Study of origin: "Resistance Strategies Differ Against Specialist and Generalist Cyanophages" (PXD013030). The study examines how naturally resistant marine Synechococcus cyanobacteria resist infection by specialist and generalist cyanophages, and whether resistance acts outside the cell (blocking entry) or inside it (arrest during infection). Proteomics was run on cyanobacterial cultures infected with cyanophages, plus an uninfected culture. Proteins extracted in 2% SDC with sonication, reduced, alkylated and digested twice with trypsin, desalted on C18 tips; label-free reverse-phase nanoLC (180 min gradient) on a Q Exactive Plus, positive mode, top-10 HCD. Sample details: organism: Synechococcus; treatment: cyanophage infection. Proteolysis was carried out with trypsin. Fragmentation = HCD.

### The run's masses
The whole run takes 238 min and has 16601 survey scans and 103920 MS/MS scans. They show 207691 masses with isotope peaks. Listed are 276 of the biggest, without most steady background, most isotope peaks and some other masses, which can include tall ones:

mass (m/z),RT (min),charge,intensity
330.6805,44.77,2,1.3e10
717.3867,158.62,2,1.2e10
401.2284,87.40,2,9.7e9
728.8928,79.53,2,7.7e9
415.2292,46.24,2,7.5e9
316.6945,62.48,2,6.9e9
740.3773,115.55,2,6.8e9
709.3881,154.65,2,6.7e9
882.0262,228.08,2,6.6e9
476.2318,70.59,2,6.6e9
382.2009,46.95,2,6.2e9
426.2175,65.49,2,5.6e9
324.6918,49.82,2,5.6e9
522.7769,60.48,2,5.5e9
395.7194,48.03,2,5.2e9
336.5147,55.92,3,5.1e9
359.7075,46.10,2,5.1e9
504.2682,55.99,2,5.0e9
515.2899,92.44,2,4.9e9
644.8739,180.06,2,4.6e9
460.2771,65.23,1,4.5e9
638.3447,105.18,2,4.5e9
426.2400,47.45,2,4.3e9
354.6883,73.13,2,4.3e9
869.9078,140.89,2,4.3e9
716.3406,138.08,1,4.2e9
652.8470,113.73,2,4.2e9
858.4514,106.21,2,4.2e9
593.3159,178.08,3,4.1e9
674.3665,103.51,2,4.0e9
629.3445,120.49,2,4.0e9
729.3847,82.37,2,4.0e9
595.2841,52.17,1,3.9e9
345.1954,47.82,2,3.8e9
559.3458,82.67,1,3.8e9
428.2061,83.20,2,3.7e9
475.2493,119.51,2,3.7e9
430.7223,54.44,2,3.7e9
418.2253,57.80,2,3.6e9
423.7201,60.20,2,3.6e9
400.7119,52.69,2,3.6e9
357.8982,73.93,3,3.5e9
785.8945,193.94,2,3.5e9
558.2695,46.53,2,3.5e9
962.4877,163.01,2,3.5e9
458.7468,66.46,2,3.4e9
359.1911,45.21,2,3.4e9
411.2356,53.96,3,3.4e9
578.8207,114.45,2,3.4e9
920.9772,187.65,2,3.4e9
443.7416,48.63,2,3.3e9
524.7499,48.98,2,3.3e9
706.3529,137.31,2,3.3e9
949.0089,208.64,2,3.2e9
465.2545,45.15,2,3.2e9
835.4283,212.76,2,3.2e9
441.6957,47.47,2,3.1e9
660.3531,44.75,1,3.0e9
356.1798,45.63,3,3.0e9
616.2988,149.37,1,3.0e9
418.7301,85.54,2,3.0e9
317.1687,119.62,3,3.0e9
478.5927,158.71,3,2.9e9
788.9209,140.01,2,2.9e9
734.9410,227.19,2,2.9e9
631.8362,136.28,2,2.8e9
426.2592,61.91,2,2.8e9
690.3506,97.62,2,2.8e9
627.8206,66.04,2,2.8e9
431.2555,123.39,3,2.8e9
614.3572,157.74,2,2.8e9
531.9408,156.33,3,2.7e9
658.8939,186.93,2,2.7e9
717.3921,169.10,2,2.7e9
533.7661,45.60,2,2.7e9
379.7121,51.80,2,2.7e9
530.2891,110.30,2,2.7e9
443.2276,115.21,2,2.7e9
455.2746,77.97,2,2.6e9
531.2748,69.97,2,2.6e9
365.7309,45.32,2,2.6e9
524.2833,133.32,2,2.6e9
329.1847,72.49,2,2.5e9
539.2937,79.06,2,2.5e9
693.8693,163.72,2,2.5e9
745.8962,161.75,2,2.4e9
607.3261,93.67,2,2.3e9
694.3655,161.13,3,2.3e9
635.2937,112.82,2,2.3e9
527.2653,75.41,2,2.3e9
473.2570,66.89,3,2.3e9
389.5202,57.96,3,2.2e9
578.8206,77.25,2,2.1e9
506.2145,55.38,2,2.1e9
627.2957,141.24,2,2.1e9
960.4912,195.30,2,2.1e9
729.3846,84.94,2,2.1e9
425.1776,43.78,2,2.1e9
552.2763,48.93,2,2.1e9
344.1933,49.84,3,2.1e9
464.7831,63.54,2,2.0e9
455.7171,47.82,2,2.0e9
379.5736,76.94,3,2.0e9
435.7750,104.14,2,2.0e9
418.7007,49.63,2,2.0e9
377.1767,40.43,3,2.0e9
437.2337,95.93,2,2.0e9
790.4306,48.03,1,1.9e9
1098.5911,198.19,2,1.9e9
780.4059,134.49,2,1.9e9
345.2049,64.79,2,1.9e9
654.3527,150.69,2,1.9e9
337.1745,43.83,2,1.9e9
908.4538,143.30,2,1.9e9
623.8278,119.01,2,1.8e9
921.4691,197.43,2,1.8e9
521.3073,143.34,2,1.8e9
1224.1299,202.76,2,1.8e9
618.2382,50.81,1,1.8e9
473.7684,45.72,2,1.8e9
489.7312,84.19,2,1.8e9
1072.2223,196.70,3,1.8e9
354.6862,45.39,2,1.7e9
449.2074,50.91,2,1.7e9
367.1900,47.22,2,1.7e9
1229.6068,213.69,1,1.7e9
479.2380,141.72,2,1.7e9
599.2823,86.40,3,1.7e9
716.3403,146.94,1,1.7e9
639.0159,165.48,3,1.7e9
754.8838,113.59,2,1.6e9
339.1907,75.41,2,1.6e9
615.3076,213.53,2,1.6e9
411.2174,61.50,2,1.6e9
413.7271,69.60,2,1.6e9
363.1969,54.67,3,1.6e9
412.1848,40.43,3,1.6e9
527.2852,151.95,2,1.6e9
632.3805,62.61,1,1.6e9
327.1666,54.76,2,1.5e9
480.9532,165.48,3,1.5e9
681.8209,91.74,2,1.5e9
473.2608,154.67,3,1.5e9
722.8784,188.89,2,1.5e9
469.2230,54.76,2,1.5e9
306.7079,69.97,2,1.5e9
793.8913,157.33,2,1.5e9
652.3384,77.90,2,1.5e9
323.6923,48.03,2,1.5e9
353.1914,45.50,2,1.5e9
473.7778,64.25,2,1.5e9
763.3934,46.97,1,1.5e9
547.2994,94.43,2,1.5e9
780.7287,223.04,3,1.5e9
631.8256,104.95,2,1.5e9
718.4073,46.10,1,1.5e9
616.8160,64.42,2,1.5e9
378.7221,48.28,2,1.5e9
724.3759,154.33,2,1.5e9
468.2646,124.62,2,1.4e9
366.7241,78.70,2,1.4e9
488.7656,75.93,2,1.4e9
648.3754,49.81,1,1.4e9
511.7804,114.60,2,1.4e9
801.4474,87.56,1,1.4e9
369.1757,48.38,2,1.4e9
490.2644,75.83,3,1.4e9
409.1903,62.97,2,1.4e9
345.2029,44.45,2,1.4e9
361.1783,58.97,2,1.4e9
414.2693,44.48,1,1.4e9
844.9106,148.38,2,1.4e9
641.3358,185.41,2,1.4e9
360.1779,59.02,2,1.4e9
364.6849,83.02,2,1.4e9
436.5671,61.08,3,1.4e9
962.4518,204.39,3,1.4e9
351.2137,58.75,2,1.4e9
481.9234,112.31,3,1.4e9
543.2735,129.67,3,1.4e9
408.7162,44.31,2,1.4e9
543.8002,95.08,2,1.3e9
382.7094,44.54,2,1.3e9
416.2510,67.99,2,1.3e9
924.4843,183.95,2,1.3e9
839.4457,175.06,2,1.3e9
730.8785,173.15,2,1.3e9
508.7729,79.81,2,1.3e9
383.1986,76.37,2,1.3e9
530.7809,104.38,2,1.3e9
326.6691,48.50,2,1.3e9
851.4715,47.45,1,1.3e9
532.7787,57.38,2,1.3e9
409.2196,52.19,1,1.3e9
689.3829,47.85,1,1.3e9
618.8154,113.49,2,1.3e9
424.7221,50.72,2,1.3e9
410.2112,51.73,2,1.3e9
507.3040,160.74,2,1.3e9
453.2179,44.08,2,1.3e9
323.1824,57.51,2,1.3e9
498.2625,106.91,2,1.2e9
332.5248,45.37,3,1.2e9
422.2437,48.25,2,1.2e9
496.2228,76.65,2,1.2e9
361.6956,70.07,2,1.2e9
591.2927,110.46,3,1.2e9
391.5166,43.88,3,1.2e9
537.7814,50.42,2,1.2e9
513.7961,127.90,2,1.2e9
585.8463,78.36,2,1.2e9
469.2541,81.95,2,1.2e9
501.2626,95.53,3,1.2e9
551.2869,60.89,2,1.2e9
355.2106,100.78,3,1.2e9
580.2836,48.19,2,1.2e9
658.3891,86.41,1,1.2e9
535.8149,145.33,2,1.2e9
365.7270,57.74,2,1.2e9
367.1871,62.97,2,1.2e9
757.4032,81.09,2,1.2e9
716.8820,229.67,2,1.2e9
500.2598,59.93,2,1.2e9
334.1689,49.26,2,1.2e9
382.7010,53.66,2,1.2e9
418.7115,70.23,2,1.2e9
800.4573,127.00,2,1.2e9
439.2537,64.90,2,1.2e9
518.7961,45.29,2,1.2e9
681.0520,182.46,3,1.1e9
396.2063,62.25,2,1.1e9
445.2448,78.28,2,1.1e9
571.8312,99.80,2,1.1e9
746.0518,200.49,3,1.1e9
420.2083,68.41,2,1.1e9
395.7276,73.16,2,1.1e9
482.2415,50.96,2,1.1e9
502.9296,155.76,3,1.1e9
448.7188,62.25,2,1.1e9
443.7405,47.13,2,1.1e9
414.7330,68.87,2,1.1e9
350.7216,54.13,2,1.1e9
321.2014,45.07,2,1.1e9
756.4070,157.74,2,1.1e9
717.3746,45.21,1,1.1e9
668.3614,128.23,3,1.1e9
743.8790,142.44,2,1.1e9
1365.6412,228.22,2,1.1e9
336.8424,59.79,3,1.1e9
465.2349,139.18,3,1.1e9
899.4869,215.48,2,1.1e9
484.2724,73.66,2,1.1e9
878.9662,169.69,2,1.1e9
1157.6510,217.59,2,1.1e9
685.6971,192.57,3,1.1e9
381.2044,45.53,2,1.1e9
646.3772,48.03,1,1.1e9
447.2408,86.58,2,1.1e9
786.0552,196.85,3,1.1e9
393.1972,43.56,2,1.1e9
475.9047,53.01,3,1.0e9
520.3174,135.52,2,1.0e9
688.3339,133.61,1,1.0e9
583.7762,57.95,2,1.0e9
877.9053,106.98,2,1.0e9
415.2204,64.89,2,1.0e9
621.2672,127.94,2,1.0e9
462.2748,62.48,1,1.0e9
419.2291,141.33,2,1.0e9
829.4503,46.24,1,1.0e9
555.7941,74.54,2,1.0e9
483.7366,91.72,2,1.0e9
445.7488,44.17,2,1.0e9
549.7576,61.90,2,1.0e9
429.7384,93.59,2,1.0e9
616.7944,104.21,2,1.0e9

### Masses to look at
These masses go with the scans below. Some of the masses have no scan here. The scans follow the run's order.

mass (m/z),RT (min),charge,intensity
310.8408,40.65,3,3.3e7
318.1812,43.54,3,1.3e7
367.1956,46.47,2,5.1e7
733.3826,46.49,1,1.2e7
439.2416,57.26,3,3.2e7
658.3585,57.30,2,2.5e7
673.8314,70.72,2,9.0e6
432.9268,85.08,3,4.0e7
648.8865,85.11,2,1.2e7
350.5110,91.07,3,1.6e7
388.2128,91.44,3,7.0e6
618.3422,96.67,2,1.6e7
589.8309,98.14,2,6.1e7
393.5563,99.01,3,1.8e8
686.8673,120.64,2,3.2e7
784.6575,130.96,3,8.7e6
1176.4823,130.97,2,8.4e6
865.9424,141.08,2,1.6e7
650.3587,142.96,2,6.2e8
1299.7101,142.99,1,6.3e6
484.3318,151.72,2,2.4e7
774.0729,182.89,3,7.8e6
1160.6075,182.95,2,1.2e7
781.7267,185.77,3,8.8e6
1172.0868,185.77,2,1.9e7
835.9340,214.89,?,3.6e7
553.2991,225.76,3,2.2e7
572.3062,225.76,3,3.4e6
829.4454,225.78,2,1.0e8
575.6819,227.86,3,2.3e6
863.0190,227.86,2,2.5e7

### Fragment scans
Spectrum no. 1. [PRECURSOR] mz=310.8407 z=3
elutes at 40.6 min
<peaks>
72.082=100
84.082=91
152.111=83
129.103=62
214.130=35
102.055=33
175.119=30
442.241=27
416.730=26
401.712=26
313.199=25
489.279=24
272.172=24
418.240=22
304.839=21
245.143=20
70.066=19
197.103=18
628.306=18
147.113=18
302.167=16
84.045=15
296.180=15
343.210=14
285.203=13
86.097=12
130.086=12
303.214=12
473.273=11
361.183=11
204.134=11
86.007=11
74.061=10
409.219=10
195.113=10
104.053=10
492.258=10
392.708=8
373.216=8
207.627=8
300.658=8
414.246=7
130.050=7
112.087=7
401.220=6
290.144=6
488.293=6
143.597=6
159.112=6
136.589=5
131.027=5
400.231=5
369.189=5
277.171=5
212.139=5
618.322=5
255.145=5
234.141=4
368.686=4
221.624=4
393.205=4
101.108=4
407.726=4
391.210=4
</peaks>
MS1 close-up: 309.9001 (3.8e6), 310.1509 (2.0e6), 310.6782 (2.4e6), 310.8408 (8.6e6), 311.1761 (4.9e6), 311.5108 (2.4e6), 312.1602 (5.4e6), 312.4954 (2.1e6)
Proposed sequence: GRVEADRK (prob. 90%)
Interpreted peaks: 147.113 is y_1, 74.061 is y_1²⁺, 303.214 is y_2, 152.111 is y_2²⁺, 418.240 is y_3, 489.279 is y_4, 245.143 is y_4²⁺, 618.322 is y_5, 214.130 is b_2, 313.199 is b_3, 442.241 is b_4, 221.624 is b_4²⁺, 628.306 is b_6, 392.708 is b_7²⁺, 129.103 is y_1-H2O, 130.086 is y_1-NH3, 143.597 is y_2-NH3²⁺, 400.231 is y_3-H2O, 300.658 is y_5-H2O²⁺, 197.103 is b_2-NH3, 285.203 is a_3, 414.246 is a_4, 304.839 is parent-H2O³⁺, 72.082 is imm(V), 84.045 is imm(E-H2O), 84.082 is imm(K-NH3), 101.108 is imm(K), 102.055 is imm(E), 112.087 is imm(R-NH3)

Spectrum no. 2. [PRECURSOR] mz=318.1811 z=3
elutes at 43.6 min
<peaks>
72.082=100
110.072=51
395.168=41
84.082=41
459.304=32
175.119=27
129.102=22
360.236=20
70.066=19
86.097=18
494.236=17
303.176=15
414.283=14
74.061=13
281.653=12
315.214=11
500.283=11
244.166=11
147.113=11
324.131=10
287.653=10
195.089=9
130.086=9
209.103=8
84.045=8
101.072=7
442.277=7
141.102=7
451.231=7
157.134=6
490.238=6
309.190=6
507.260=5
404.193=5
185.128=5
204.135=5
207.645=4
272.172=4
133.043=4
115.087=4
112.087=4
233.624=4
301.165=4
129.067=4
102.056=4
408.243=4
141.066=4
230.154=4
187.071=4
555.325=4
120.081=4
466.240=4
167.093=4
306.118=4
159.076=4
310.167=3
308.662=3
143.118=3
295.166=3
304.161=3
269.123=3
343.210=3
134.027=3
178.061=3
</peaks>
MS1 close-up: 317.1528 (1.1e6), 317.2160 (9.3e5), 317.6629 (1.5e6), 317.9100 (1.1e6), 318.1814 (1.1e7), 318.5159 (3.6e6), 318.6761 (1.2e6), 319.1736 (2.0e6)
Proposed sequence: HADAVVK[Carbamidomethyl]R (prob. 90%)
Interpreted peaks: 175.119 is y_1, 360.236 is y_2, 459.304 is y_3, 230.154 is y_3²⁺, 408.243 is y_7²⁺, 209.103 is b_2, 324.131 is b_3, 395.168 is b_4, 494.236 is b_5, 343.210 is y_2-NH3, 442.277 is y_3-NH3, 306.118 is b_3-H2O, 466.240 is a_5, 159.076 is internal-AD-CO, 187.071 is internal-AD, 72.082 is imm(V), 110.072 is imm(H), 112.087 is imm(R-NH3)

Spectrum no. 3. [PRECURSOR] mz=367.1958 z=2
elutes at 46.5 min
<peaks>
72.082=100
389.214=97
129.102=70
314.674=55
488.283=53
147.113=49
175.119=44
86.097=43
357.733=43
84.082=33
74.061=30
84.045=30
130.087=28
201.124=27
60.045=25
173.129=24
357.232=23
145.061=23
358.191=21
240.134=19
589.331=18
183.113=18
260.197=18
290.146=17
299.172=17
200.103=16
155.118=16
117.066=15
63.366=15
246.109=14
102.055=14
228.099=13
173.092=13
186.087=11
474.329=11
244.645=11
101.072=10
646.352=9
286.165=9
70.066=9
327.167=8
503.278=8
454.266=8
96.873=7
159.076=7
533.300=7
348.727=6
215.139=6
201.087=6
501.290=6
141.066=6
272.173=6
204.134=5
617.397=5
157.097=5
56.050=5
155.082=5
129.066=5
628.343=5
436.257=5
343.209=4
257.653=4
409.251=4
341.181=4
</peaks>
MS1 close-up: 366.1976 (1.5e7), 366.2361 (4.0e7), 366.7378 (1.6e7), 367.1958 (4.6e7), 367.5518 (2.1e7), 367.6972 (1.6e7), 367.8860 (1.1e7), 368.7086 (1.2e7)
Proposed sequence: SGTVVDR (prob. 99%)
Interpreted peaks: 175.119 is y_1, 290.146 is y_2, 389.214 is y_3, 488.283 is y_4, 244.645 is y_4²⁺, 589.331 is y_5, 646.352 is y_6, 145.061 is b_2, 246.109 is b_3, 286.165 is y_5-H2O²⁺, 628.343 is y_6-H2O, 314.674 is y_6-H2O²⁺, 228.099 is b_3-H2O, 327.167 is b_4-H2O, 60.045 is a_1, 117.066 is a_2, 358.191 is parent-H2O²⁺, 141.066 is internal-GT-H2O, 159.076 is internal-GT, 173.129 is internal-TV-CO, 183.113 is internal-TV-H2O, 201.124 is internal-TV, 72.082 is imm(V), 74.061 is imm(T)

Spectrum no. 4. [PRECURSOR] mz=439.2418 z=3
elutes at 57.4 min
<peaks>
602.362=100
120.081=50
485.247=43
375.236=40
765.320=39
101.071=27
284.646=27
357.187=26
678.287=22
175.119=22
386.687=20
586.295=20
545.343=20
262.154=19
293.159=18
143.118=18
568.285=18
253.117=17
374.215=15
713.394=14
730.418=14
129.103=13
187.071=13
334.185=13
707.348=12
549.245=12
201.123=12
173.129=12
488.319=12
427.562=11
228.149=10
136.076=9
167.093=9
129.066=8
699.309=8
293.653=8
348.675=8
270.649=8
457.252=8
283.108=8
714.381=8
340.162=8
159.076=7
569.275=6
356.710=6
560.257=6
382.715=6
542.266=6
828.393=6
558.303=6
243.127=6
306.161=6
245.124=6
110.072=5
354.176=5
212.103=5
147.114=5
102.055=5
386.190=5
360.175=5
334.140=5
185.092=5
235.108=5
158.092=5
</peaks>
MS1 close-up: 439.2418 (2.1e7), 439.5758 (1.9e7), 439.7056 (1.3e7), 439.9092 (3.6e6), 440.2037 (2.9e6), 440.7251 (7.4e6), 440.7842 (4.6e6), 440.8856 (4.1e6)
Proposed sequence: RAEQTQGGLISR (prob. 99%)
Interpreted peaks: 175.119 is y_1, 262.154 is y_2, 375.236 is y_3, 488.319 is y_4, 545.343 is y_5, 602.362 is y_6, 730.418 is y_7, 228.149 is b_2, 357.187 is b_3, 485.247 is b_4, 243.127 is b_4²⁺, 586.295 is b_5, 293.653 is b_5²⁺, 386.190 is b_7²⁺, 828.393 is b_8, 158.092 is y_1-NH3, 245.124 is y_2-NH3, 713.394 is y_7-NH3, 356.710 is y_7-H2O²⁺, 340.162 is b_3-NH3, 568.285 is b_5-H2O, 569.275 is b_5-NH3, 284.646 is b_5-H2O²⁺, 348.675 is b_6-H2O²⁺, 457.252 is a_4, 558.303 is a_5, 173.129 is internal-IS-CO, 201.123 is internal-IS, 101.071 is imm(Q), 102.055 is imm(E)

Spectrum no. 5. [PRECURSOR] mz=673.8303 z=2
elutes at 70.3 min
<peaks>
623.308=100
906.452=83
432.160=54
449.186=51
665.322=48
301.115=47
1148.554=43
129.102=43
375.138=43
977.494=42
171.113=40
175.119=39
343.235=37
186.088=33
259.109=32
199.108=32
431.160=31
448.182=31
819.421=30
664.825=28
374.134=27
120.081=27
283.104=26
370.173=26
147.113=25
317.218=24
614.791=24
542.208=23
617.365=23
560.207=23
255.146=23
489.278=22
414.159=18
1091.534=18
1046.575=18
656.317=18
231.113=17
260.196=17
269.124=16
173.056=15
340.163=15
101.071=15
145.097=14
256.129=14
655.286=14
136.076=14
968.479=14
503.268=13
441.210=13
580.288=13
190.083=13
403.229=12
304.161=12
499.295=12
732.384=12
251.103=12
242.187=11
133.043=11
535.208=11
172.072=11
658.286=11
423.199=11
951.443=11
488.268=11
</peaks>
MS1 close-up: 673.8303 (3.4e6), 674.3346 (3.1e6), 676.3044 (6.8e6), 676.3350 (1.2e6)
Proposed sequence: TPGNASSDTIVER (prob. 99%)
Interpreted peaks: 175.119 is y_1, 304.161 is y_2, 403.229 is y_3, 617.365 is y_5, 732.384 is y_6, 819.421 is y_7, 906.452 is y_8, 977.494 is y_9, 1091.534 is y_10, 1148.554 is y_11, 623.308 is y_12²⁺, 199.108 is b_2, 256.129 is b_3, 370.173 is b_4, 441.210 is b_5, 614.791 is y_12-NH3²⁺, 423.199 is b_5-H2O, 171.113 is a_2, 664.825 is parent-H2O²⁺, 665.322 is parent-NH3²⁺, 172.072 is internal-GN, 186.088 is internal-NA, 269.124 is internal-PGN, 340.163 is internal-PGNA

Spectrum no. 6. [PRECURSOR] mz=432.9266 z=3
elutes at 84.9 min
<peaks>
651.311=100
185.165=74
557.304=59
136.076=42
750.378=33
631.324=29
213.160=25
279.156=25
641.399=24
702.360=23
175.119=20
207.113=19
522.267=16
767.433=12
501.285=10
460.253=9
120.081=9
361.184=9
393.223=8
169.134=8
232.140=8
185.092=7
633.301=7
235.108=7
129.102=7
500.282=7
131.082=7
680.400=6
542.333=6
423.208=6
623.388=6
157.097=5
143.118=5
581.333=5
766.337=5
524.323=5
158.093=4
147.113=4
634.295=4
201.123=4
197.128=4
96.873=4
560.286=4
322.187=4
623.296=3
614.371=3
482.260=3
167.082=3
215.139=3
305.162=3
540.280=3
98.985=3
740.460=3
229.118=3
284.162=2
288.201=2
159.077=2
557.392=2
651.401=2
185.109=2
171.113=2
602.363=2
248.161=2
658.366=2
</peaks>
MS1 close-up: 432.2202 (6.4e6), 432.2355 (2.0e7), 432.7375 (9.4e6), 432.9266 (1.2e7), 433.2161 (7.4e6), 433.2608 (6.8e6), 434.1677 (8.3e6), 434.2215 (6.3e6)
Proposed sequence: KQLATVVPVEGR (prob. 99%)
Interpreted peaks: 175.119 is y_1, 232.140 is y_2, 361.184 is y_3, 460.253 is y_4, 557.304 is y_5, 279.156 is y_5²⁺, 542.333 is b_5, 641.399 is b_6, 740.460 is b_7, 158.093 is y_1-NH3, 540.280 is y_5-NH3, 524.323 is b_5-H2O, 623.388 is b_6-H2O

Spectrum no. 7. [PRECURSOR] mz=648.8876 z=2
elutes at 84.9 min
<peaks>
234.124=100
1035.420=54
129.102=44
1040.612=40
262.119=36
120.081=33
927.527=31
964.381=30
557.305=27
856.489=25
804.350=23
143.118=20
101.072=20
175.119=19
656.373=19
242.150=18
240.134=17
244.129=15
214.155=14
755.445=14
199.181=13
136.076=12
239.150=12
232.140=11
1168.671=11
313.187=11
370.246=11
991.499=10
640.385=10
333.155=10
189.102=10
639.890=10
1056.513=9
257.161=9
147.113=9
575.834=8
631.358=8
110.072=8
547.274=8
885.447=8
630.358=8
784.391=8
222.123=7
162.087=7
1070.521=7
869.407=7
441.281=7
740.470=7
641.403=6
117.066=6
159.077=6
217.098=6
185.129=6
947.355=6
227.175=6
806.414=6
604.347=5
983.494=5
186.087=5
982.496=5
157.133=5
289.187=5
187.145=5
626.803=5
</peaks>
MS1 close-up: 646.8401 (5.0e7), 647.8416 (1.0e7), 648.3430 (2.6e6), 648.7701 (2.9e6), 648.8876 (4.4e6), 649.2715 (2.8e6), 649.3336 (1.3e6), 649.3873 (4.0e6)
Same neutral mass as scan 6, at another charge and at about the same time. Recurring here: scan 6's b_6, b_7, y_1, y_2 and y_5.
Proposed sequence: KQLATVVPVEGR (prob. 99%)
Interpreted peaks: 175.119 is y_1, 232.140 is y_2, 557.305 is y_5, 656.373 is y_6, 755.445 is y_7, 856.489 is y_8, 927.527 is y_9, 1040.612 is y_10, 1168.671 is y_11, 257.161 is b_2, 370.246 is b_3, 441.281 is b_4, 641.403 is b_6, 740.470 is b_7, 575.834 is y_11-H2O²⁺, 239.150 is b_2-H2O, 240.134 is b_2-NH3, 313.187 is internal-QLA, 101.072 is imm(Q)

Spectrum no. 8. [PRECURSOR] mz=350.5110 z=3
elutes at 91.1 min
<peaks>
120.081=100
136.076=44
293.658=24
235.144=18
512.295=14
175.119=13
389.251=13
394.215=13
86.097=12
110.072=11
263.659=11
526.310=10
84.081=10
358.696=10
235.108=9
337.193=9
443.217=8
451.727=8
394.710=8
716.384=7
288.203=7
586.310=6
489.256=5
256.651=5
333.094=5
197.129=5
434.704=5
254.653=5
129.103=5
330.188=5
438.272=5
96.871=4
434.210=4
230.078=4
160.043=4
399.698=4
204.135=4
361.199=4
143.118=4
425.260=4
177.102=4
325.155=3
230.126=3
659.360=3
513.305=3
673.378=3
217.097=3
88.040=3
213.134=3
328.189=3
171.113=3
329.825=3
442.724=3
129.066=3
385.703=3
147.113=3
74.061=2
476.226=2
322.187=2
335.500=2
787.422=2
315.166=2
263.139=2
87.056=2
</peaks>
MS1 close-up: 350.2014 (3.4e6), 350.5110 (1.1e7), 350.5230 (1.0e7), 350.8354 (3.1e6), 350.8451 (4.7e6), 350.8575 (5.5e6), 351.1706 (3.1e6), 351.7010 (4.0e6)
Proposed sequence: FNDFHTLR (prob. 99%)
Interpreted peaks: 175.119 is y_1, 288.203 is y_2, 389.251 is y_3, 526.310 is y_4, 263.659 is y_4²⁺, 673.378 is y_5, 337.193 is y_5²⁺, 394.710 is y_6²⁺, 451.727 is y_7²⁺, 254.653 is y_4-H2O²⁺, 328.189 is y_5-H2O²⁺, 385.703 is y_6-H2O²⁺, 442.724 is y_7-H2O²⁺, 443.217 is y_7-NH3²⁺, 230.078 is internal-ND, 74.061 is imm(T), 86.097 is imm(L/I), 87.056 is imm(N), 88.040 is imm(D), 110.072 is imm(H), 120.081 is imm(F)

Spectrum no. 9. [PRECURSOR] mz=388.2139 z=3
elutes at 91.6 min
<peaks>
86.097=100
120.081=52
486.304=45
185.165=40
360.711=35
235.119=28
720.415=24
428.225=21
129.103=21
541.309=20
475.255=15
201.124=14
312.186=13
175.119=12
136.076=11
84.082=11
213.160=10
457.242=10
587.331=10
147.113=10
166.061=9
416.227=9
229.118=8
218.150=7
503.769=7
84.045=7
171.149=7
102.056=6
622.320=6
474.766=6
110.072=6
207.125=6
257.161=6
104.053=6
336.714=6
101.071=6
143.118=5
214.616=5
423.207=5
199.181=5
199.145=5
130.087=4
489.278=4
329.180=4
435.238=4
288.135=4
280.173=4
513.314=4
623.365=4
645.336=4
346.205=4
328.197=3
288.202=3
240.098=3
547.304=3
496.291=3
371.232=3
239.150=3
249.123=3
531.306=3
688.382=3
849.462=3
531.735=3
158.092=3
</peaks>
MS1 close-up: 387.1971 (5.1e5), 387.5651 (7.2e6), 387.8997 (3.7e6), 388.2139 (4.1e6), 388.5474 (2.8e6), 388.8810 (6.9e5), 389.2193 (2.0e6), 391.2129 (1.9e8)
Proposed sequence: [Carbamidomethyl]-VRDLFEQAK (prob. 80%) or VRD[Carbamidomethyl]LFEQAK (prob. 5%)
Interpreted peaks (best match): 147.113 is y_1, 218.150 is y_2, 346.205 is y_3, 475.255 is y_4, 622.320 is y_5, 503.769 is y_8²⁺, 428.225 is b_3, 214.616 is b_3²⁺, 541.309 is b_4, 688.382 is b_5, 130.087 is y_1-NH3, 201.124 is y_2-NH3, 328.197 is y_3-H2O, 329.180 is y_3-NH3, 457.242 is y_4-H2O, 129.103 is a_1, 513.314 is a_4, 229.118 is internal-DL, 84.045 is imm(E-H2O), 84.082 is imm(K-NH3), 86.097 is imm(L/I), 101.071 is imm(Q), 102.056 is imm(E), 120.081 is imm(F)

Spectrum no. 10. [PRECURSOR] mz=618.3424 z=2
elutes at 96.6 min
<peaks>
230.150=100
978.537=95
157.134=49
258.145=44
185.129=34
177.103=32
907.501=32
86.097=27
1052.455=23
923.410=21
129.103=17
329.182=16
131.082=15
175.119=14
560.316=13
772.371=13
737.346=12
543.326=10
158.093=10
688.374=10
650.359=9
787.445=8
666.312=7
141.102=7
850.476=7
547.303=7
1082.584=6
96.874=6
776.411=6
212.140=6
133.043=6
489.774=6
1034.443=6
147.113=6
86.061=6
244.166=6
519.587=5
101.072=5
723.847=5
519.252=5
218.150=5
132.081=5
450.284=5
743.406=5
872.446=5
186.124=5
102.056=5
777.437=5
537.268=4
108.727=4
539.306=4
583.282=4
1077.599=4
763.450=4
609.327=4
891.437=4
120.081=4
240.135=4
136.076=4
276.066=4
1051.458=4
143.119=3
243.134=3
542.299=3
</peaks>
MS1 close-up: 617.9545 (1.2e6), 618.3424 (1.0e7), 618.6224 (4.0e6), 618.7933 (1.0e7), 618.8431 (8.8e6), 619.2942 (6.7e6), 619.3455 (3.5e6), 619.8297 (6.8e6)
Proposed sequence: [Carbamidomethyl]-TVAGSIAEFKR (prob. 70%)
Interpreted peaks: 175.119 is y_1, 450.284 is y_3, 650.359 is y_5, 763.450 is y_6, 850.476 is y_7, 907.501 is y_8, 978.537 is y_9, 489.774 is y_9²⁺, 1077.599 is y_10, 539.306 is y_10²⁺, 258.145 is b_2, 329.182 is b_3, 158.093 is y_1-NH3, 240.135 is b_2-H2O, 131.082 is a_1, 230.150 is a_2, 609.327 is parent-H2O²⁺, 157.134 is internal-IA-CO, 185.129 is internal-IA, 86.097 is imm(L/I), 102.056 is imm(E), 120.081 is imm(F)

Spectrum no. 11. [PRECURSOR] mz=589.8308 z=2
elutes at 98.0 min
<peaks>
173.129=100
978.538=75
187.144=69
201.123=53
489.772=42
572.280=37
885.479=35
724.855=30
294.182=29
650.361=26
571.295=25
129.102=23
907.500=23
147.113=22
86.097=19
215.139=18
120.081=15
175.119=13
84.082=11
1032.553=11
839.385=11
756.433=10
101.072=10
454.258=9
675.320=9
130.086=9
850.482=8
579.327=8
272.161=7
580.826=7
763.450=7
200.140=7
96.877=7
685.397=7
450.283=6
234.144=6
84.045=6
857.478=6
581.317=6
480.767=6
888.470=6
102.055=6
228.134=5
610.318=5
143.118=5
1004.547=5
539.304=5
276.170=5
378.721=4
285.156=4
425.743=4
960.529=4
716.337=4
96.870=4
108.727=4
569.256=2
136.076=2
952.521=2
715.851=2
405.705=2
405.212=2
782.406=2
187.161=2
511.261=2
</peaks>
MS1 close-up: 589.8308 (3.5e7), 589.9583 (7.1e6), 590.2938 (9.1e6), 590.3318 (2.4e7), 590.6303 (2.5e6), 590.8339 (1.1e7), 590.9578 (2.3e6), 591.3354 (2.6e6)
Proposed sequence: TVAGSIAEFKR (prob. 99%)
Interpreted peaks: 175.119 is y_1, 450.283 is y_3, 579.327 is y_4, 650.361 is y_5, 763.450 is y_6, 850.482 is y_7, 425.743 is y_7²⁺, 907.500 is y_8, 454.258 is y_8²⁺, 978.538 is y_9, 489.772 is y_9²⁺, 539.304 is y_10²⁺, 201.123 is b_2, 272.161 is b_3, 1004.547 is b_10, 960.529 is y_9-H2O, 480.767 is y_9-H2O²⁺, 173.129 is a_2, 580.826 is parent-H2O²⁺, 581.317 is parent-NH3²⁺, 228.134 is internal-VAG, 276.170 is internal-FK, 405.212 is internal-EFK, 84.045 is imm(E-H2O), 84.082 is imm(K-NH3), 86.097 is imm(L/I), 102.055 is imm(E), 120.081 is imm(F)

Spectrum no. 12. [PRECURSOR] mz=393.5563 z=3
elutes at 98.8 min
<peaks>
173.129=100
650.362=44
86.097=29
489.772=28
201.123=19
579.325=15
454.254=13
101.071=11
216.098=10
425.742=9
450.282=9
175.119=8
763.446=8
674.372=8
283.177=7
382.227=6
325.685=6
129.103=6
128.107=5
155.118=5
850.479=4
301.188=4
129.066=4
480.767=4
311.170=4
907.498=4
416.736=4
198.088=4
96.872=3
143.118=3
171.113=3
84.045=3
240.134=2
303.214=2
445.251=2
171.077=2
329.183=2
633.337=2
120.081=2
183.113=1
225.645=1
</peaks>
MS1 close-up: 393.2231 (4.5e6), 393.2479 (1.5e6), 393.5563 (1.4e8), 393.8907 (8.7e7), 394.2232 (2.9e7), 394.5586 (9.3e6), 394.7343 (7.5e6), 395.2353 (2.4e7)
The same neutral mass as scan 11, in a different charge state. Recurring here: that scan's y_4, y_5, y_6, y_7, y_7²⁺, y_8, y_8²⁺ and y_9²⁺.
Proposed sequence: TVAGSIAEFKR (prob. 99%)
Interpreted peaks: 175.119 is y_1, 303.214 is y_2, 450.282 is y_3, 225.645 is y_3²⁺, 579.325 is y_4, 650.362 is y_5, 325.685 is y_5²⁺, 763.446 is y_6, 382.227 is y_6²⁺, 850.479 is y_7, 425.742 is y_7²⁺, 907.498 is y_8, 454.254 is y_8²⁺, 489.772 is y_9²⁺, 201.123 is b_2, 329.183 is b_4, 633.337 is y_5-NH3, 416.736 is y_7-H2O²⁺, 445.251 is y_8-H2O²⁺, 480.767 is y_9-H2O²⁺, 183.113 is b_2-H2O, 311.170 is b_4-H2O, 173.129 is a_2, 301.188 is a_4, 101.071 is internal-AG-CO, 129.066 is internal-AG, 143.118 is internal-VA-CO, 171.113 is internal-VA, 198.088 is internal-AGS-H2O, 216.098 is internal-AGS, 84.045 is imm(E-H2O), 86.097 is imm(L/I), 120.081 is imm(F)

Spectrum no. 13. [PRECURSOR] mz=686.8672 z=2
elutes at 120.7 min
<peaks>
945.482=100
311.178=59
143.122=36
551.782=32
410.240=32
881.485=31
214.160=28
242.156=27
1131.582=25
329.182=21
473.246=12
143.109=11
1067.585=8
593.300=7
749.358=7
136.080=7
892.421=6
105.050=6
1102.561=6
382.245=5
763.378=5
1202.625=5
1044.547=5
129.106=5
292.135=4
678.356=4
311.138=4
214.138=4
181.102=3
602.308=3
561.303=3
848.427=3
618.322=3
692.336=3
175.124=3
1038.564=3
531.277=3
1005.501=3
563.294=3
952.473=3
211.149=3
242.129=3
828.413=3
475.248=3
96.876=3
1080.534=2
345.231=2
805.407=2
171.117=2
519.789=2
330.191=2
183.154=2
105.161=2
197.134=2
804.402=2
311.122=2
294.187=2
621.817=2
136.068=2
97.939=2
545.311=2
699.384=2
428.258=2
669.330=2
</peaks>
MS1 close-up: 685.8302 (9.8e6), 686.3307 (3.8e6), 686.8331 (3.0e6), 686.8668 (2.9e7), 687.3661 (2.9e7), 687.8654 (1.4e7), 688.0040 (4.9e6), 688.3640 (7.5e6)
Proposed sequence: [Carbamidomethyl]-IASVPVGEAM[Oxidation]LGR (prob. 85%)
Interpreted peaks: 345.231 is y_3, 563.294 is y_5, 692.336 is y_6, 749.358 is y_7, 848.427 is y_8, 945.482 is y_9, 473.246 is y_9²⁺, 1044.547 is y_10, 1131.582 is y_11, 1202.625 is y_12, 329.182 is b_3, 428.258 is b_4, 881.485 is b_9, 1067.585 is y_11-CH4SO, 593.300 is y_12-NH3²⁺, 410.240 is b_4-H2O, 678.356 is parent-NH3²⁺

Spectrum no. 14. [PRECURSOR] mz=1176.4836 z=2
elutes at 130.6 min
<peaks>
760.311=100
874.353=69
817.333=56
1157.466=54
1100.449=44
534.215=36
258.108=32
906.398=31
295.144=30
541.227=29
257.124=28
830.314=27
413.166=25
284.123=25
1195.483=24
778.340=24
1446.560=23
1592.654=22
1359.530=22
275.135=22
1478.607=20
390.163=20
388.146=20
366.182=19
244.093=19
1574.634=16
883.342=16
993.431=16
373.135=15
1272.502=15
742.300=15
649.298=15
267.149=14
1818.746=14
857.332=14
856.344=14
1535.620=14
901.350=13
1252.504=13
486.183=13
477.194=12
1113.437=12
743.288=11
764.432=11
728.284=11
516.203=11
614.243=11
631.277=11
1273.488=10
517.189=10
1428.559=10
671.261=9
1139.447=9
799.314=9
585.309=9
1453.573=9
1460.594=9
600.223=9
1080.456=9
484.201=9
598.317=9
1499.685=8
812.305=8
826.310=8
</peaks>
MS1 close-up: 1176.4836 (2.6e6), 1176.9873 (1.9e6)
Proposed sequence: FFAPDAEQSSDGPEGGPEGSDQQ (prob. 99%)
Interpreted peaks: 275.135 is y_2, 390.163 is y_3, 477.194 is y_4, 534.215 is y_5, 760.311 is y_7, 817.333 is y_8, 874.353 is y_9, 1100.449 is y_11, 1157.466 is y_12, 1272.502 is y_13, 1359.530 is y_14, 1446.560 is y_15, 295.144 is b_2, 366.182 is b_3, 649.298 is b_6, 778.340 is b_7, 906.398 is b_8, 993.431 is b_9, 1080.456 is b_10, 1195.483 is b_11, 1252.504 is b_12, 1478.607 is b_14, 1535.620 is b_15, 1592.654 is b_16, 1818.746 is b_18, 257.124 is y_2-H2O, 258.108 is y_2-NH3, 373.135 is y_3-NH3, 516.203 is y_5-H2O, 517.189 is y_5-NH3, 742.300 is y_7-H2O, 743.288 is y_7-NH3, 799.314 is y_8-H2O, 856.344 is y_9-H2O, 857.332 is y_9-NH3, 1428.559 is y_15-H2O, 1460.594 is b_14-H2O, 267.149 is a_2, 244.093 is internal-DQ, 284.123 is internal-APD, 388.146 is internal-GSDQ, 413.166 is internal-PDAE, 486.183 is internal-PEGSD, 541.227 is internal-PDAEQ, 614.243 is internal-PEGSDQ

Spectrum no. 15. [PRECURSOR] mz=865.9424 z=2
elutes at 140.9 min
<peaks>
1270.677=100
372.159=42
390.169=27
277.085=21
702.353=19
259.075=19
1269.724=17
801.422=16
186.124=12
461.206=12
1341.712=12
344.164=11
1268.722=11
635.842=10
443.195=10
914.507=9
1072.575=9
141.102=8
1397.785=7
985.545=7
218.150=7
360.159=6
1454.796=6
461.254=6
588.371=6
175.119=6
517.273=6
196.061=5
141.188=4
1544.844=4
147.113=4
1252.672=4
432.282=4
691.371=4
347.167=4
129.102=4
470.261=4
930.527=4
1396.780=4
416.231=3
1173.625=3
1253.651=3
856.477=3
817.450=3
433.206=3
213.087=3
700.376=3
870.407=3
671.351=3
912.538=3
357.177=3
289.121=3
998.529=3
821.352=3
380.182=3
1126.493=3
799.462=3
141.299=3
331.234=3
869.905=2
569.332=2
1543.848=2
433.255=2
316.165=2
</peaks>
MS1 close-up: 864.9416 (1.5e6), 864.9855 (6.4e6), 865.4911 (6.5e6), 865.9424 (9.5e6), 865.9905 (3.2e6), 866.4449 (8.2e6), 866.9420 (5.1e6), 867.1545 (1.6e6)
Proposed sequence: EM[Oxidation]LAPTSAIVGQGLGDR (prob. 99%)
Interpreted peaks: 175.119 is y_1, 347.167 is y_3, 517.273 is y_5, 702.353 is y_7, 801.422 is y_8, 914.507 is y_9, 985.545 is y_10, 1072.575 is y_11, 1173.625 is y_12, 1270.677 is y_13, 635.842 is y_13²⁺, 1341.712 is y_14, 1454.796 is y_15, 277.085 is b_2, 390.169 is b_3, 461.206 is b_4, 1252.672 is y_13-H2O, 1253.651 is y_13-NH3, 213.087 is b_2-CH4SO, 259.075 is b_2-H2O, 372.159 is b_3-H2O, 443.195 is b_4-H2O, 357.177 is internal-APTS, 470.261 is internal-PTSAI, 569.332 is internal-PTSAIV

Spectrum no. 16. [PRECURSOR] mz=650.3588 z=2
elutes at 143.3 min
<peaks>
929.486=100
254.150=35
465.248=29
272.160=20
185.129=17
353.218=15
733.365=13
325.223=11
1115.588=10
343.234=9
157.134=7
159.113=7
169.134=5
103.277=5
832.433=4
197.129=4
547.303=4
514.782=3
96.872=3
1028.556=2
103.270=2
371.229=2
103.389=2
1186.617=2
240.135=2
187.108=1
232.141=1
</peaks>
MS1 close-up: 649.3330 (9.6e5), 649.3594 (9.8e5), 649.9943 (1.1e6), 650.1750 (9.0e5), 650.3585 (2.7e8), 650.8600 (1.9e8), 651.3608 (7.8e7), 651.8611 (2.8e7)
Proposed sequence: IASVPVGEAMLGR (prob. 99%)
Interpreted peaks: 232.141 is y_2, 547.303 is y_5, 733.365 is y_7, 832.433 is y_8, 929.486 is y_9, 465.248 is y_9²⁺, 1028.556 is y_10, 514.782 is y_10²⁺, 1115.588 is y_11, 1186.617 is y_12, 185.129 is b_2, 272.160 is b_3, 371.229 is b_4, 254.150 is b_3-H2O, 353.218 is b_4-H2O, 157.134 is a_2, 343.234 is a_4, 159.113 is internal-SV-CO, 169.134 is internal-VP-CO, 187.108 is internal-SV, 197.129 is internal-VP

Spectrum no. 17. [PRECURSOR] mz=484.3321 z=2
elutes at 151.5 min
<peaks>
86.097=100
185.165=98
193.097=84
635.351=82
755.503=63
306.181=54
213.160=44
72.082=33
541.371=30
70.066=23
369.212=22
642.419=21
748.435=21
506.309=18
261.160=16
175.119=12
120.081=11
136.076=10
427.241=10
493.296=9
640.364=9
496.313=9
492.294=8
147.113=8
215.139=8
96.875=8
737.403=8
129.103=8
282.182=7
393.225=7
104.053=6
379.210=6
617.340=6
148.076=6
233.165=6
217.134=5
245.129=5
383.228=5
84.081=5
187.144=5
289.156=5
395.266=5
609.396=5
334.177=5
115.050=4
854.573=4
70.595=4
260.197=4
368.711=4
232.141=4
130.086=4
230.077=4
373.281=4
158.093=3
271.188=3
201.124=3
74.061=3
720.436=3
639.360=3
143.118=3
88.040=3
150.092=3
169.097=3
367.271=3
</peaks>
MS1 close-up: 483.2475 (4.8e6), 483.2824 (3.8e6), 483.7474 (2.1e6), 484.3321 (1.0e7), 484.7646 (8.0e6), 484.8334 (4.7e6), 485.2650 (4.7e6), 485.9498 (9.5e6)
Proposed sequence: LVITPALIK (prob. 99%)
Interpreted peaks: 147.113 is y_1, 260.197 is y_2, 373.281 is y_3, 541.371 is y_5, 271.188 is y_5²⁺, 642.419 is y_6, 755.503 is y_7, 854.573 is y_8, 213.160 is b_2, 129.103 is y_1-H2O, 130.086 is y_1-NH3, 185.165 is a_2, 169.097 is internal-PA, 187.144 is internal-IT-CO, 215.139 is internal-IT, 282.182 is internal-PAL, 383.228 is internal-ITPA, 395.266 is internal-PALI, 70.066 is imm(P), 72.082 is imm(V), 74.061 is imm(T), 84.081 is imm(K-NH3), 86.097 is imm(L/I)

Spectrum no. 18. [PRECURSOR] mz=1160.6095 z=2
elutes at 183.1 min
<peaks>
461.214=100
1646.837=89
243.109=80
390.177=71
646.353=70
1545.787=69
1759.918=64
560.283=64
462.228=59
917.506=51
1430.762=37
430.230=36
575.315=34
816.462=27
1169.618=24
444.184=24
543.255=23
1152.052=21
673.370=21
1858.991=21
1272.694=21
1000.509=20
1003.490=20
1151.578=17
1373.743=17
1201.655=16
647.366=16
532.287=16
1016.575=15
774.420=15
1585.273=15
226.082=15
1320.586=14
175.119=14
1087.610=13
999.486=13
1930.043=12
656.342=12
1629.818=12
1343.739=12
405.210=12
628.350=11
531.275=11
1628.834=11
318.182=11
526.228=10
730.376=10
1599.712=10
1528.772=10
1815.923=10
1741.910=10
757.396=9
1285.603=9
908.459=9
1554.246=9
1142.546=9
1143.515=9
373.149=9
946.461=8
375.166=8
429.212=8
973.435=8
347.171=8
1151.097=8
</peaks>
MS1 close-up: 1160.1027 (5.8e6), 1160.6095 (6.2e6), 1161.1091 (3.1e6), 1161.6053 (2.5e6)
Proposed sequence: NQFAVLTN[Deamidated]GTANAVTGIALGGSNK via the M+1 peak (prob. 90%)
Interpreted peaks: 405.210 is y_4, 462.228 is y_5, 575.315 is y_6, 646.353 is y_7, 816.462 is y_9, 917.506 is y_10, 1016.575 is y_11, 1087.610 is y_12, 1201.655 is y_13, 1272.694 is y_14, 1373.743 is y_15, 1430.762 is y_16, 1545.787 is y_17, 1646.837 is y_18, 1759.918 is y_19, 1858.991 is y_20, 1930.043 is y_21, 243.109 is b_2, 390.177 is b_3, 461.214 is b_4, 560.283 is b_5, 673.370 is b_6, 774.420 is b_7, 946.461 is b_9, 1528.772 is y_17-NH3, 1628.834 is y_18-H2O, 1629.818 is y_18-NH3, 1741.910 is y_19-H2O, 226.082 is b_2-NH3, 373.149 is b_3-NH3, 444.184 is b_4-NH3, 543.255 is b_5-NH3, 656.342 is b_6-NH3, 757.396 is b_7-NH3, 532.287 is a_5, 1151.097 is parent-H2O²⁺, 1151.578 is parent-NH3²⁺, 318.182 is internal-FAV, 347.171 is internal-QFA

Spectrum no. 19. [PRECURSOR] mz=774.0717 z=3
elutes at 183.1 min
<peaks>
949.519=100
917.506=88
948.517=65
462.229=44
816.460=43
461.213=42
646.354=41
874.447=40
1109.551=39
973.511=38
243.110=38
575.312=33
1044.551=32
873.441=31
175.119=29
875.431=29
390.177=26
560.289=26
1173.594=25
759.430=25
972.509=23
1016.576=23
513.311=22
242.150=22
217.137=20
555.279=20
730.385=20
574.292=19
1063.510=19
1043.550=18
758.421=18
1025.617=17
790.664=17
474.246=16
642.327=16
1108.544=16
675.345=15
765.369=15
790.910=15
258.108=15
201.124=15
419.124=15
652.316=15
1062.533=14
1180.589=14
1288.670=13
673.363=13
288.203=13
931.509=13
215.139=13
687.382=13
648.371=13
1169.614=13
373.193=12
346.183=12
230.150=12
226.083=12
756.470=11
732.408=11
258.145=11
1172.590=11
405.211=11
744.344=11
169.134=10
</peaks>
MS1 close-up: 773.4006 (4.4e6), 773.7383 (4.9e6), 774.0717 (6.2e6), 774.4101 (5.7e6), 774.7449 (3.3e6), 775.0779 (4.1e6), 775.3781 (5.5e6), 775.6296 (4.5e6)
Proposed sequence: NQFAVLTN[Deamidated]GTANAVTGIALGGSNK via the M+1 peak (prob. 80%) or NQFAVLTNGTAN[Deamidated]AVTGIALGGSNK via the M+1 peak (prob. 10%)
Interpreted peaks (best match): 405.211 is y_4, 462.229 is y_5, 575.312 is y_6, 646.354 is y_7, 759.430 is y_8, 816.460 is y_9, 917.506 is y_10, 1016.576 is y_11, 687.382 is y_15²⁺, 243.110 is b_2, 390.177 is b_3, 461.213 is b_4, 560.289 is b_5, 673.363 is b_6, 226.083 is b_2-NH3, 242.150 is internal-GIA, 258.145 is internal-VTG

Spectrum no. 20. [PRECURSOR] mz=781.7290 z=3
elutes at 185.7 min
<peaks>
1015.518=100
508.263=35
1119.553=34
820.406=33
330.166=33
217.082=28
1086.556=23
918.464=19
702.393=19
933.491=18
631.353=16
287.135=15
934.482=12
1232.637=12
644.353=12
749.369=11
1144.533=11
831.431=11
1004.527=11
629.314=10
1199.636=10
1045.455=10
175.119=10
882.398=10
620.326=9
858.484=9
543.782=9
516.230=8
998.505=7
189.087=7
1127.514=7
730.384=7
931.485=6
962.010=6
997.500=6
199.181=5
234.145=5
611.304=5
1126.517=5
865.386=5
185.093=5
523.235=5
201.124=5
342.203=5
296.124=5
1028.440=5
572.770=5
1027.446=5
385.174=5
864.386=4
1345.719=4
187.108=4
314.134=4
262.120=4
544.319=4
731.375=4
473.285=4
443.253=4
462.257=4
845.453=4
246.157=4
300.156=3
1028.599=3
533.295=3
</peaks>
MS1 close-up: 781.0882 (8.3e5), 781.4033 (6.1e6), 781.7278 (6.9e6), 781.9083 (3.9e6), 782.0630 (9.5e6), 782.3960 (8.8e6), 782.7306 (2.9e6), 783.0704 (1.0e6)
Proposed sequence: FNDGIATYYVIAPSEASANLAR (prob. 99%)
Interpreted peaks: 175.119 is y_1, 246.157 is y_2, 473.285 is y_4, 544.319 is y_5, 631.353 is y_6, 702.393 is y_7, 831.431 is y_8, 918.464 is y_9, 1015.518 is y_10, 508.263 is y_10²⁺, 1086.556 is y_11, 543.782 is y_11²⁺, 1199.636 is y_12, 262.120 is b_2, 882.398 is b_8, 1045.455 is b_9, 1144.533 is b_10, 997.500 is y_10-H2O, 864.386 is b_8-H2O, 1027.446 is b_9-H2O, 1028.440 is b_9-NH3, 1126.517 is b_10-H2O, 1127.514 is b_10-NH3, 185.093 is internal-PS, 189.087 is internal-SE-CO, 217.082 is internal-SE, 296.124 is internal-PSE-H2O, 314.134 is internal-PSE, 385.174 is internal-APSE

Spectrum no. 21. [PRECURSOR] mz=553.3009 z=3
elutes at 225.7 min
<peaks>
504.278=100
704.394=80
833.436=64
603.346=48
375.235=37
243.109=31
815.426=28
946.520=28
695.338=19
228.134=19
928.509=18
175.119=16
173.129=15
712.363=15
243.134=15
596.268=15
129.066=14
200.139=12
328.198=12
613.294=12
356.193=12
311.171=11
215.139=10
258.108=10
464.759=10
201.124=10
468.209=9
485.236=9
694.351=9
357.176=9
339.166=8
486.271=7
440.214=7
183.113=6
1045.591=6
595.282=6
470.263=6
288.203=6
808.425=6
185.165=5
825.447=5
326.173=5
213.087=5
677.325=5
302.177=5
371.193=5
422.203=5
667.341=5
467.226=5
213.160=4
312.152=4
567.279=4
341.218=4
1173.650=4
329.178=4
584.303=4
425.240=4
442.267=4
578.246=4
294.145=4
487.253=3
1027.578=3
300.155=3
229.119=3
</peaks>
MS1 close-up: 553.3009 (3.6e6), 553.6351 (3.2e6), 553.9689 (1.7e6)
Proposed sequence: GANLEGAVLETVESIR (prob. 90%)
Interpreted peaks: 175.119 is y_1, 288.203 is y_2, 375.235 is y_3, 504.278 is y_4, 603.346 is y_5, 302.177 is y_5²⁺, 704.394 is y_6, 833.436 is y_7, 946.520 is y_8, 1045.591 is y_9, 1173.650 is y_11, 129.066 is b_2, 243.109 is b_3, 356.193 is b_4, 485.236 is b_5, 613.294 is b_7, 712.363 is b_8, 825.447 is b_9, 486.271 is y_4-H2O, 487.253 is y_4-NH3, 815.426 is y_7-H2O, 928.509 is y_8-H2O, 464.759 is y_8-H2O²⁺, 1027.578 is y_9-H2O, 339.166 is b_4-NH3, 467.226 is b_5-H2O, 468.209 is b_5-NH3, 595.282 is b_7-H2O, 596.268 is b_7-NH3, 694.351 is b_8-H2O, 695.338 is b_8-NH3, 808.425 is b_9-NH3, 328.198 is a_4, 173.129 is internal-TV-CO, 183.113 is internal-TV-H2O, 185.165 is internal-VL-CO, 200.139 is internal-NL-CO, 201.124 is internal-TV, 213.160 is internal-VL, 215.139 is internal-LE-CO, 228.134 is internal-NL, 229.119 is internal-VE, 243.134 is internal-LE, 258.108 is internal-EGA, 300.155 is internal-LEG, 341.218 is internal-GAVL, 357.176 is internal-NLE, 371.193 is internal-LEGA

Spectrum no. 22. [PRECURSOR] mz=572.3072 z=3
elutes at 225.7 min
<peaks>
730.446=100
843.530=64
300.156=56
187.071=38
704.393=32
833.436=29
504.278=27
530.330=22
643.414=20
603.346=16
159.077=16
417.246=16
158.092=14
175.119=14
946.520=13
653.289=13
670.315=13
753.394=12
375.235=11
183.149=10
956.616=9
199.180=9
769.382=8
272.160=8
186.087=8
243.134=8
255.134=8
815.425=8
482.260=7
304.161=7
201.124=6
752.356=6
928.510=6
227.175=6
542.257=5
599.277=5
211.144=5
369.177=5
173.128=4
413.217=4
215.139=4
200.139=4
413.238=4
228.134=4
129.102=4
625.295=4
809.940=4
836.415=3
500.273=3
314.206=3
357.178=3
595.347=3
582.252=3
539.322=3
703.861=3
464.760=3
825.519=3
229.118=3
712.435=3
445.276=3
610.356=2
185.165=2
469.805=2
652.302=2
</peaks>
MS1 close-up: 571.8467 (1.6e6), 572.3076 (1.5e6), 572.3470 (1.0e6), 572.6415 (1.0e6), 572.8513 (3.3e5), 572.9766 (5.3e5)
Relative to scan 21, the neutral mass is about 57.02 Da heavier. Shared peaks include scan 21's y_1, y_3, y_4, y_5, y_6, y_7 and y_8. Shifted by that mass: that scan's b_2 to 186.087, b_4 to 413.217, b_5 to 542.257, b_7 to 670.315, b_8 to 769.382.
Proposed sequence: [Carbamidomethyl]-GANLEGAVLETVESIR (prob. 65%)
Interpreted peaks: 175.119 is y_1, 375.235 is y_3, 504.278 is y_4, 603.346 is y_5, 704.393 is y_6, 833.436 is y_7, 946.520 is y_8, 186.087 is b_2, 413.217 is b_4, 542.257 is b_5, 599.277 is b_6, 670.315 is b_7, 769.382 is b_8, 815.425 is y_7-H2O, 928.510 is y_8-H2O, 464.760 is y_8-H2O²⁺, 582.252 is b_6-NH3, 652.302 is b_7-H2O, 653.289 is b_7-NH3, 752.356 is b_8-NH3, 158.092 is a_2, 228.134 is internal-GAV, 300.156 is internal-LEG, 357.178 is internal-NLE, 413.238 is internal-AVLE

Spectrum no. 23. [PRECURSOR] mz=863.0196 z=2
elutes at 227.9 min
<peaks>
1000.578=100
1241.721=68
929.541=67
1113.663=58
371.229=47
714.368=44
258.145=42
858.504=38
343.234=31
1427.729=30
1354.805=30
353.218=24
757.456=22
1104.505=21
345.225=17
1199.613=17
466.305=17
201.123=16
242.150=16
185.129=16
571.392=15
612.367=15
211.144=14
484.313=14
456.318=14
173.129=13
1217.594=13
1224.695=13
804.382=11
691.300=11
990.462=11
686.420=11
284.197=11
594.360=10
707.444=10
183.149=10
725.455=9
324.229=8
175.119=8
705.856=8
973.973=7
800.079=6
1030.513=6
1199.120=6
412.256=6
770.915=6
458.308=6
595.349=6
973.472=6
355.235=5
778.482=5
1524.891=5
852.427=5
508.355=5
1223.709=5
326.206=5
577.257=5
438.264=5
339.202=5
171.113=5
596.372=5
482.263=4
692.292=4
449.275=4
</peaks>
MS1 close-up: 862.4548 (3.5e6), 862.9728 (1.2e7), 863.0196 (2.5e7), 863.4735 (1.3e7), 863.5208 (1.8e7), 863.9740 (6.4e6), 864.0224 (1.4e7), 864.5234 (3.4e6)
Proposed sequence: SIGLIQLAATADLIGLR (prob. 99%)
Interpreted peaks: 175.119 is y_1, 345.225 is y_3, 458.308 is y_4, 571.392 is y_5, 686.420 is y_6, 757.456 is y_7, 858.504 is y_8, 929.541 is y_9, 1000.578 is y_10, 1113.663 is y_11, 1241.721 is y_12, 1354.805 is y_13, 201.123 is b_2, 258.145 is b_3, 371.229 is b_4, 484.313 is b_5, 612.367 is b_6, 725.455 is b_7, 1223.709 is y_12-H2O, 1224.695 is y_12-NH3, 353.218 is b_4-H2O, 466.305 is b_5-H2O, 594.360 is b_6-H2O, 595.349 is b_6-NH3, 707.444 is b_7-H2O, 778.482 is b_8-H2O, 173.129 is a_2, 343.234 is a_4, 456.318 is a_5, 171.113 is internal-IG, 242.150 is internal-IQ, 284.197 is internal-IGL, 355.235 is internal-LIQ, 412.256 is internal-GLIQ
Looks chimeric with: LAIPLLNWLNSEEGR/2 at m/z 862.97, with 185.129 is b_2, 577.257 is y_5, 691.300 is y_6, 804.382 is y_7, 990.462 is y_8, 1104.505 is y_9, 1217.594 is y_10, 1427.729 is y_12

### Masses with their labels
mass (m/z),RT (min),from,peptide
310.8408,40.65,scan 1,GRVEADRK
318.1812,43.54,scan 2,HADAVVK[Carbamidomethyl]R
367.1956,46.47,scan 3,SGTVVDR
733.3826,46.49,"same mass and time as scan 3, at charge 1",SGTVVDR
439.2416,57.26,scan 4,RAEQTQGGLISR
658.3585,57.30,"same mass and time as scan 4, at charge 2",RAEQTQGGLISR
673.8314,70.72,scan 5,TPGNASSDTIVER
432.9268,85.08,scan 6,KQLATVVPVEGR
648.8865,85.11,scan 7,KQLATVVPVEGR
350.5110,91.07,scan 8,FNDFHTLR
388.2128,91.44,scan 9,[Carbamidomethyl]-VRDLFEQAK (site uncertain)
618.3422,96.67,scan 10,[Carbamidomethyl]-TVAGSIAEFKR (uncertain)
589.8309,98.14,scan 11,TVAGSIAEFKR
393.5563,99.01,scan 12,TVAGSIAEFKR
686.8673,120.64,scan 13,[Carbamidomethyl]-IASVPVGEAM[Oxidation]LGR
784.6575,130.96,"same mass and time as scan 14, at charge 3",FFAPDAEQSSDGPEGGPEGSDQQ
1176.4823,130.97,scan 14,FFAPDAEQSSDGPEGGPEGSDQQ
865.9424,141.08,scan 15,EM[Oxidation]LAPTSAIVGQGLGDR
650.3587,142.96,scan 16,IASVPVGEAMLGR
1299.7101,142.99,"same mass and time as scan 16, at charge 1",IASVPVGEAMLGR
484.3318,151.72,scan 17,LVITPALIK
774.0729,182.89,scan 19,NQFAVLTN[Deamidated]GTANAVTGIALGGSNK via the M+1 peak (uncertain)
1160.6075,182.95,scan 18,NQFAVLTN[Deamidated]GTANAVTGIALGGSNK via the M+1 peak
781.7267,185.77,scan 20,FNDGIATYYVIAPSEASANLAR
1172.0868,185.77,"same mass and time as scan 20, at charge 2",FNDGIATYYVIAPSEASANLAR
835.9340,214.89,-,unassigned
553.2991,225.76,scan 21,GANLEGAVLETVESIR
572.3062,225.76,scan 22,[Carbamidomethyl]-GANLEGAVLETVESIR (uncertain)
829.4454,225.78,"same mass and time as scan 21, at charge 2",GANLEGAVLETVESIR
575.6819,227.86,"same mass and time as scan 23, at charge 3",SIGLIQLAATADLIGLR
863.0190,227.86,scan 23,SIGLIQLAATADLIGLR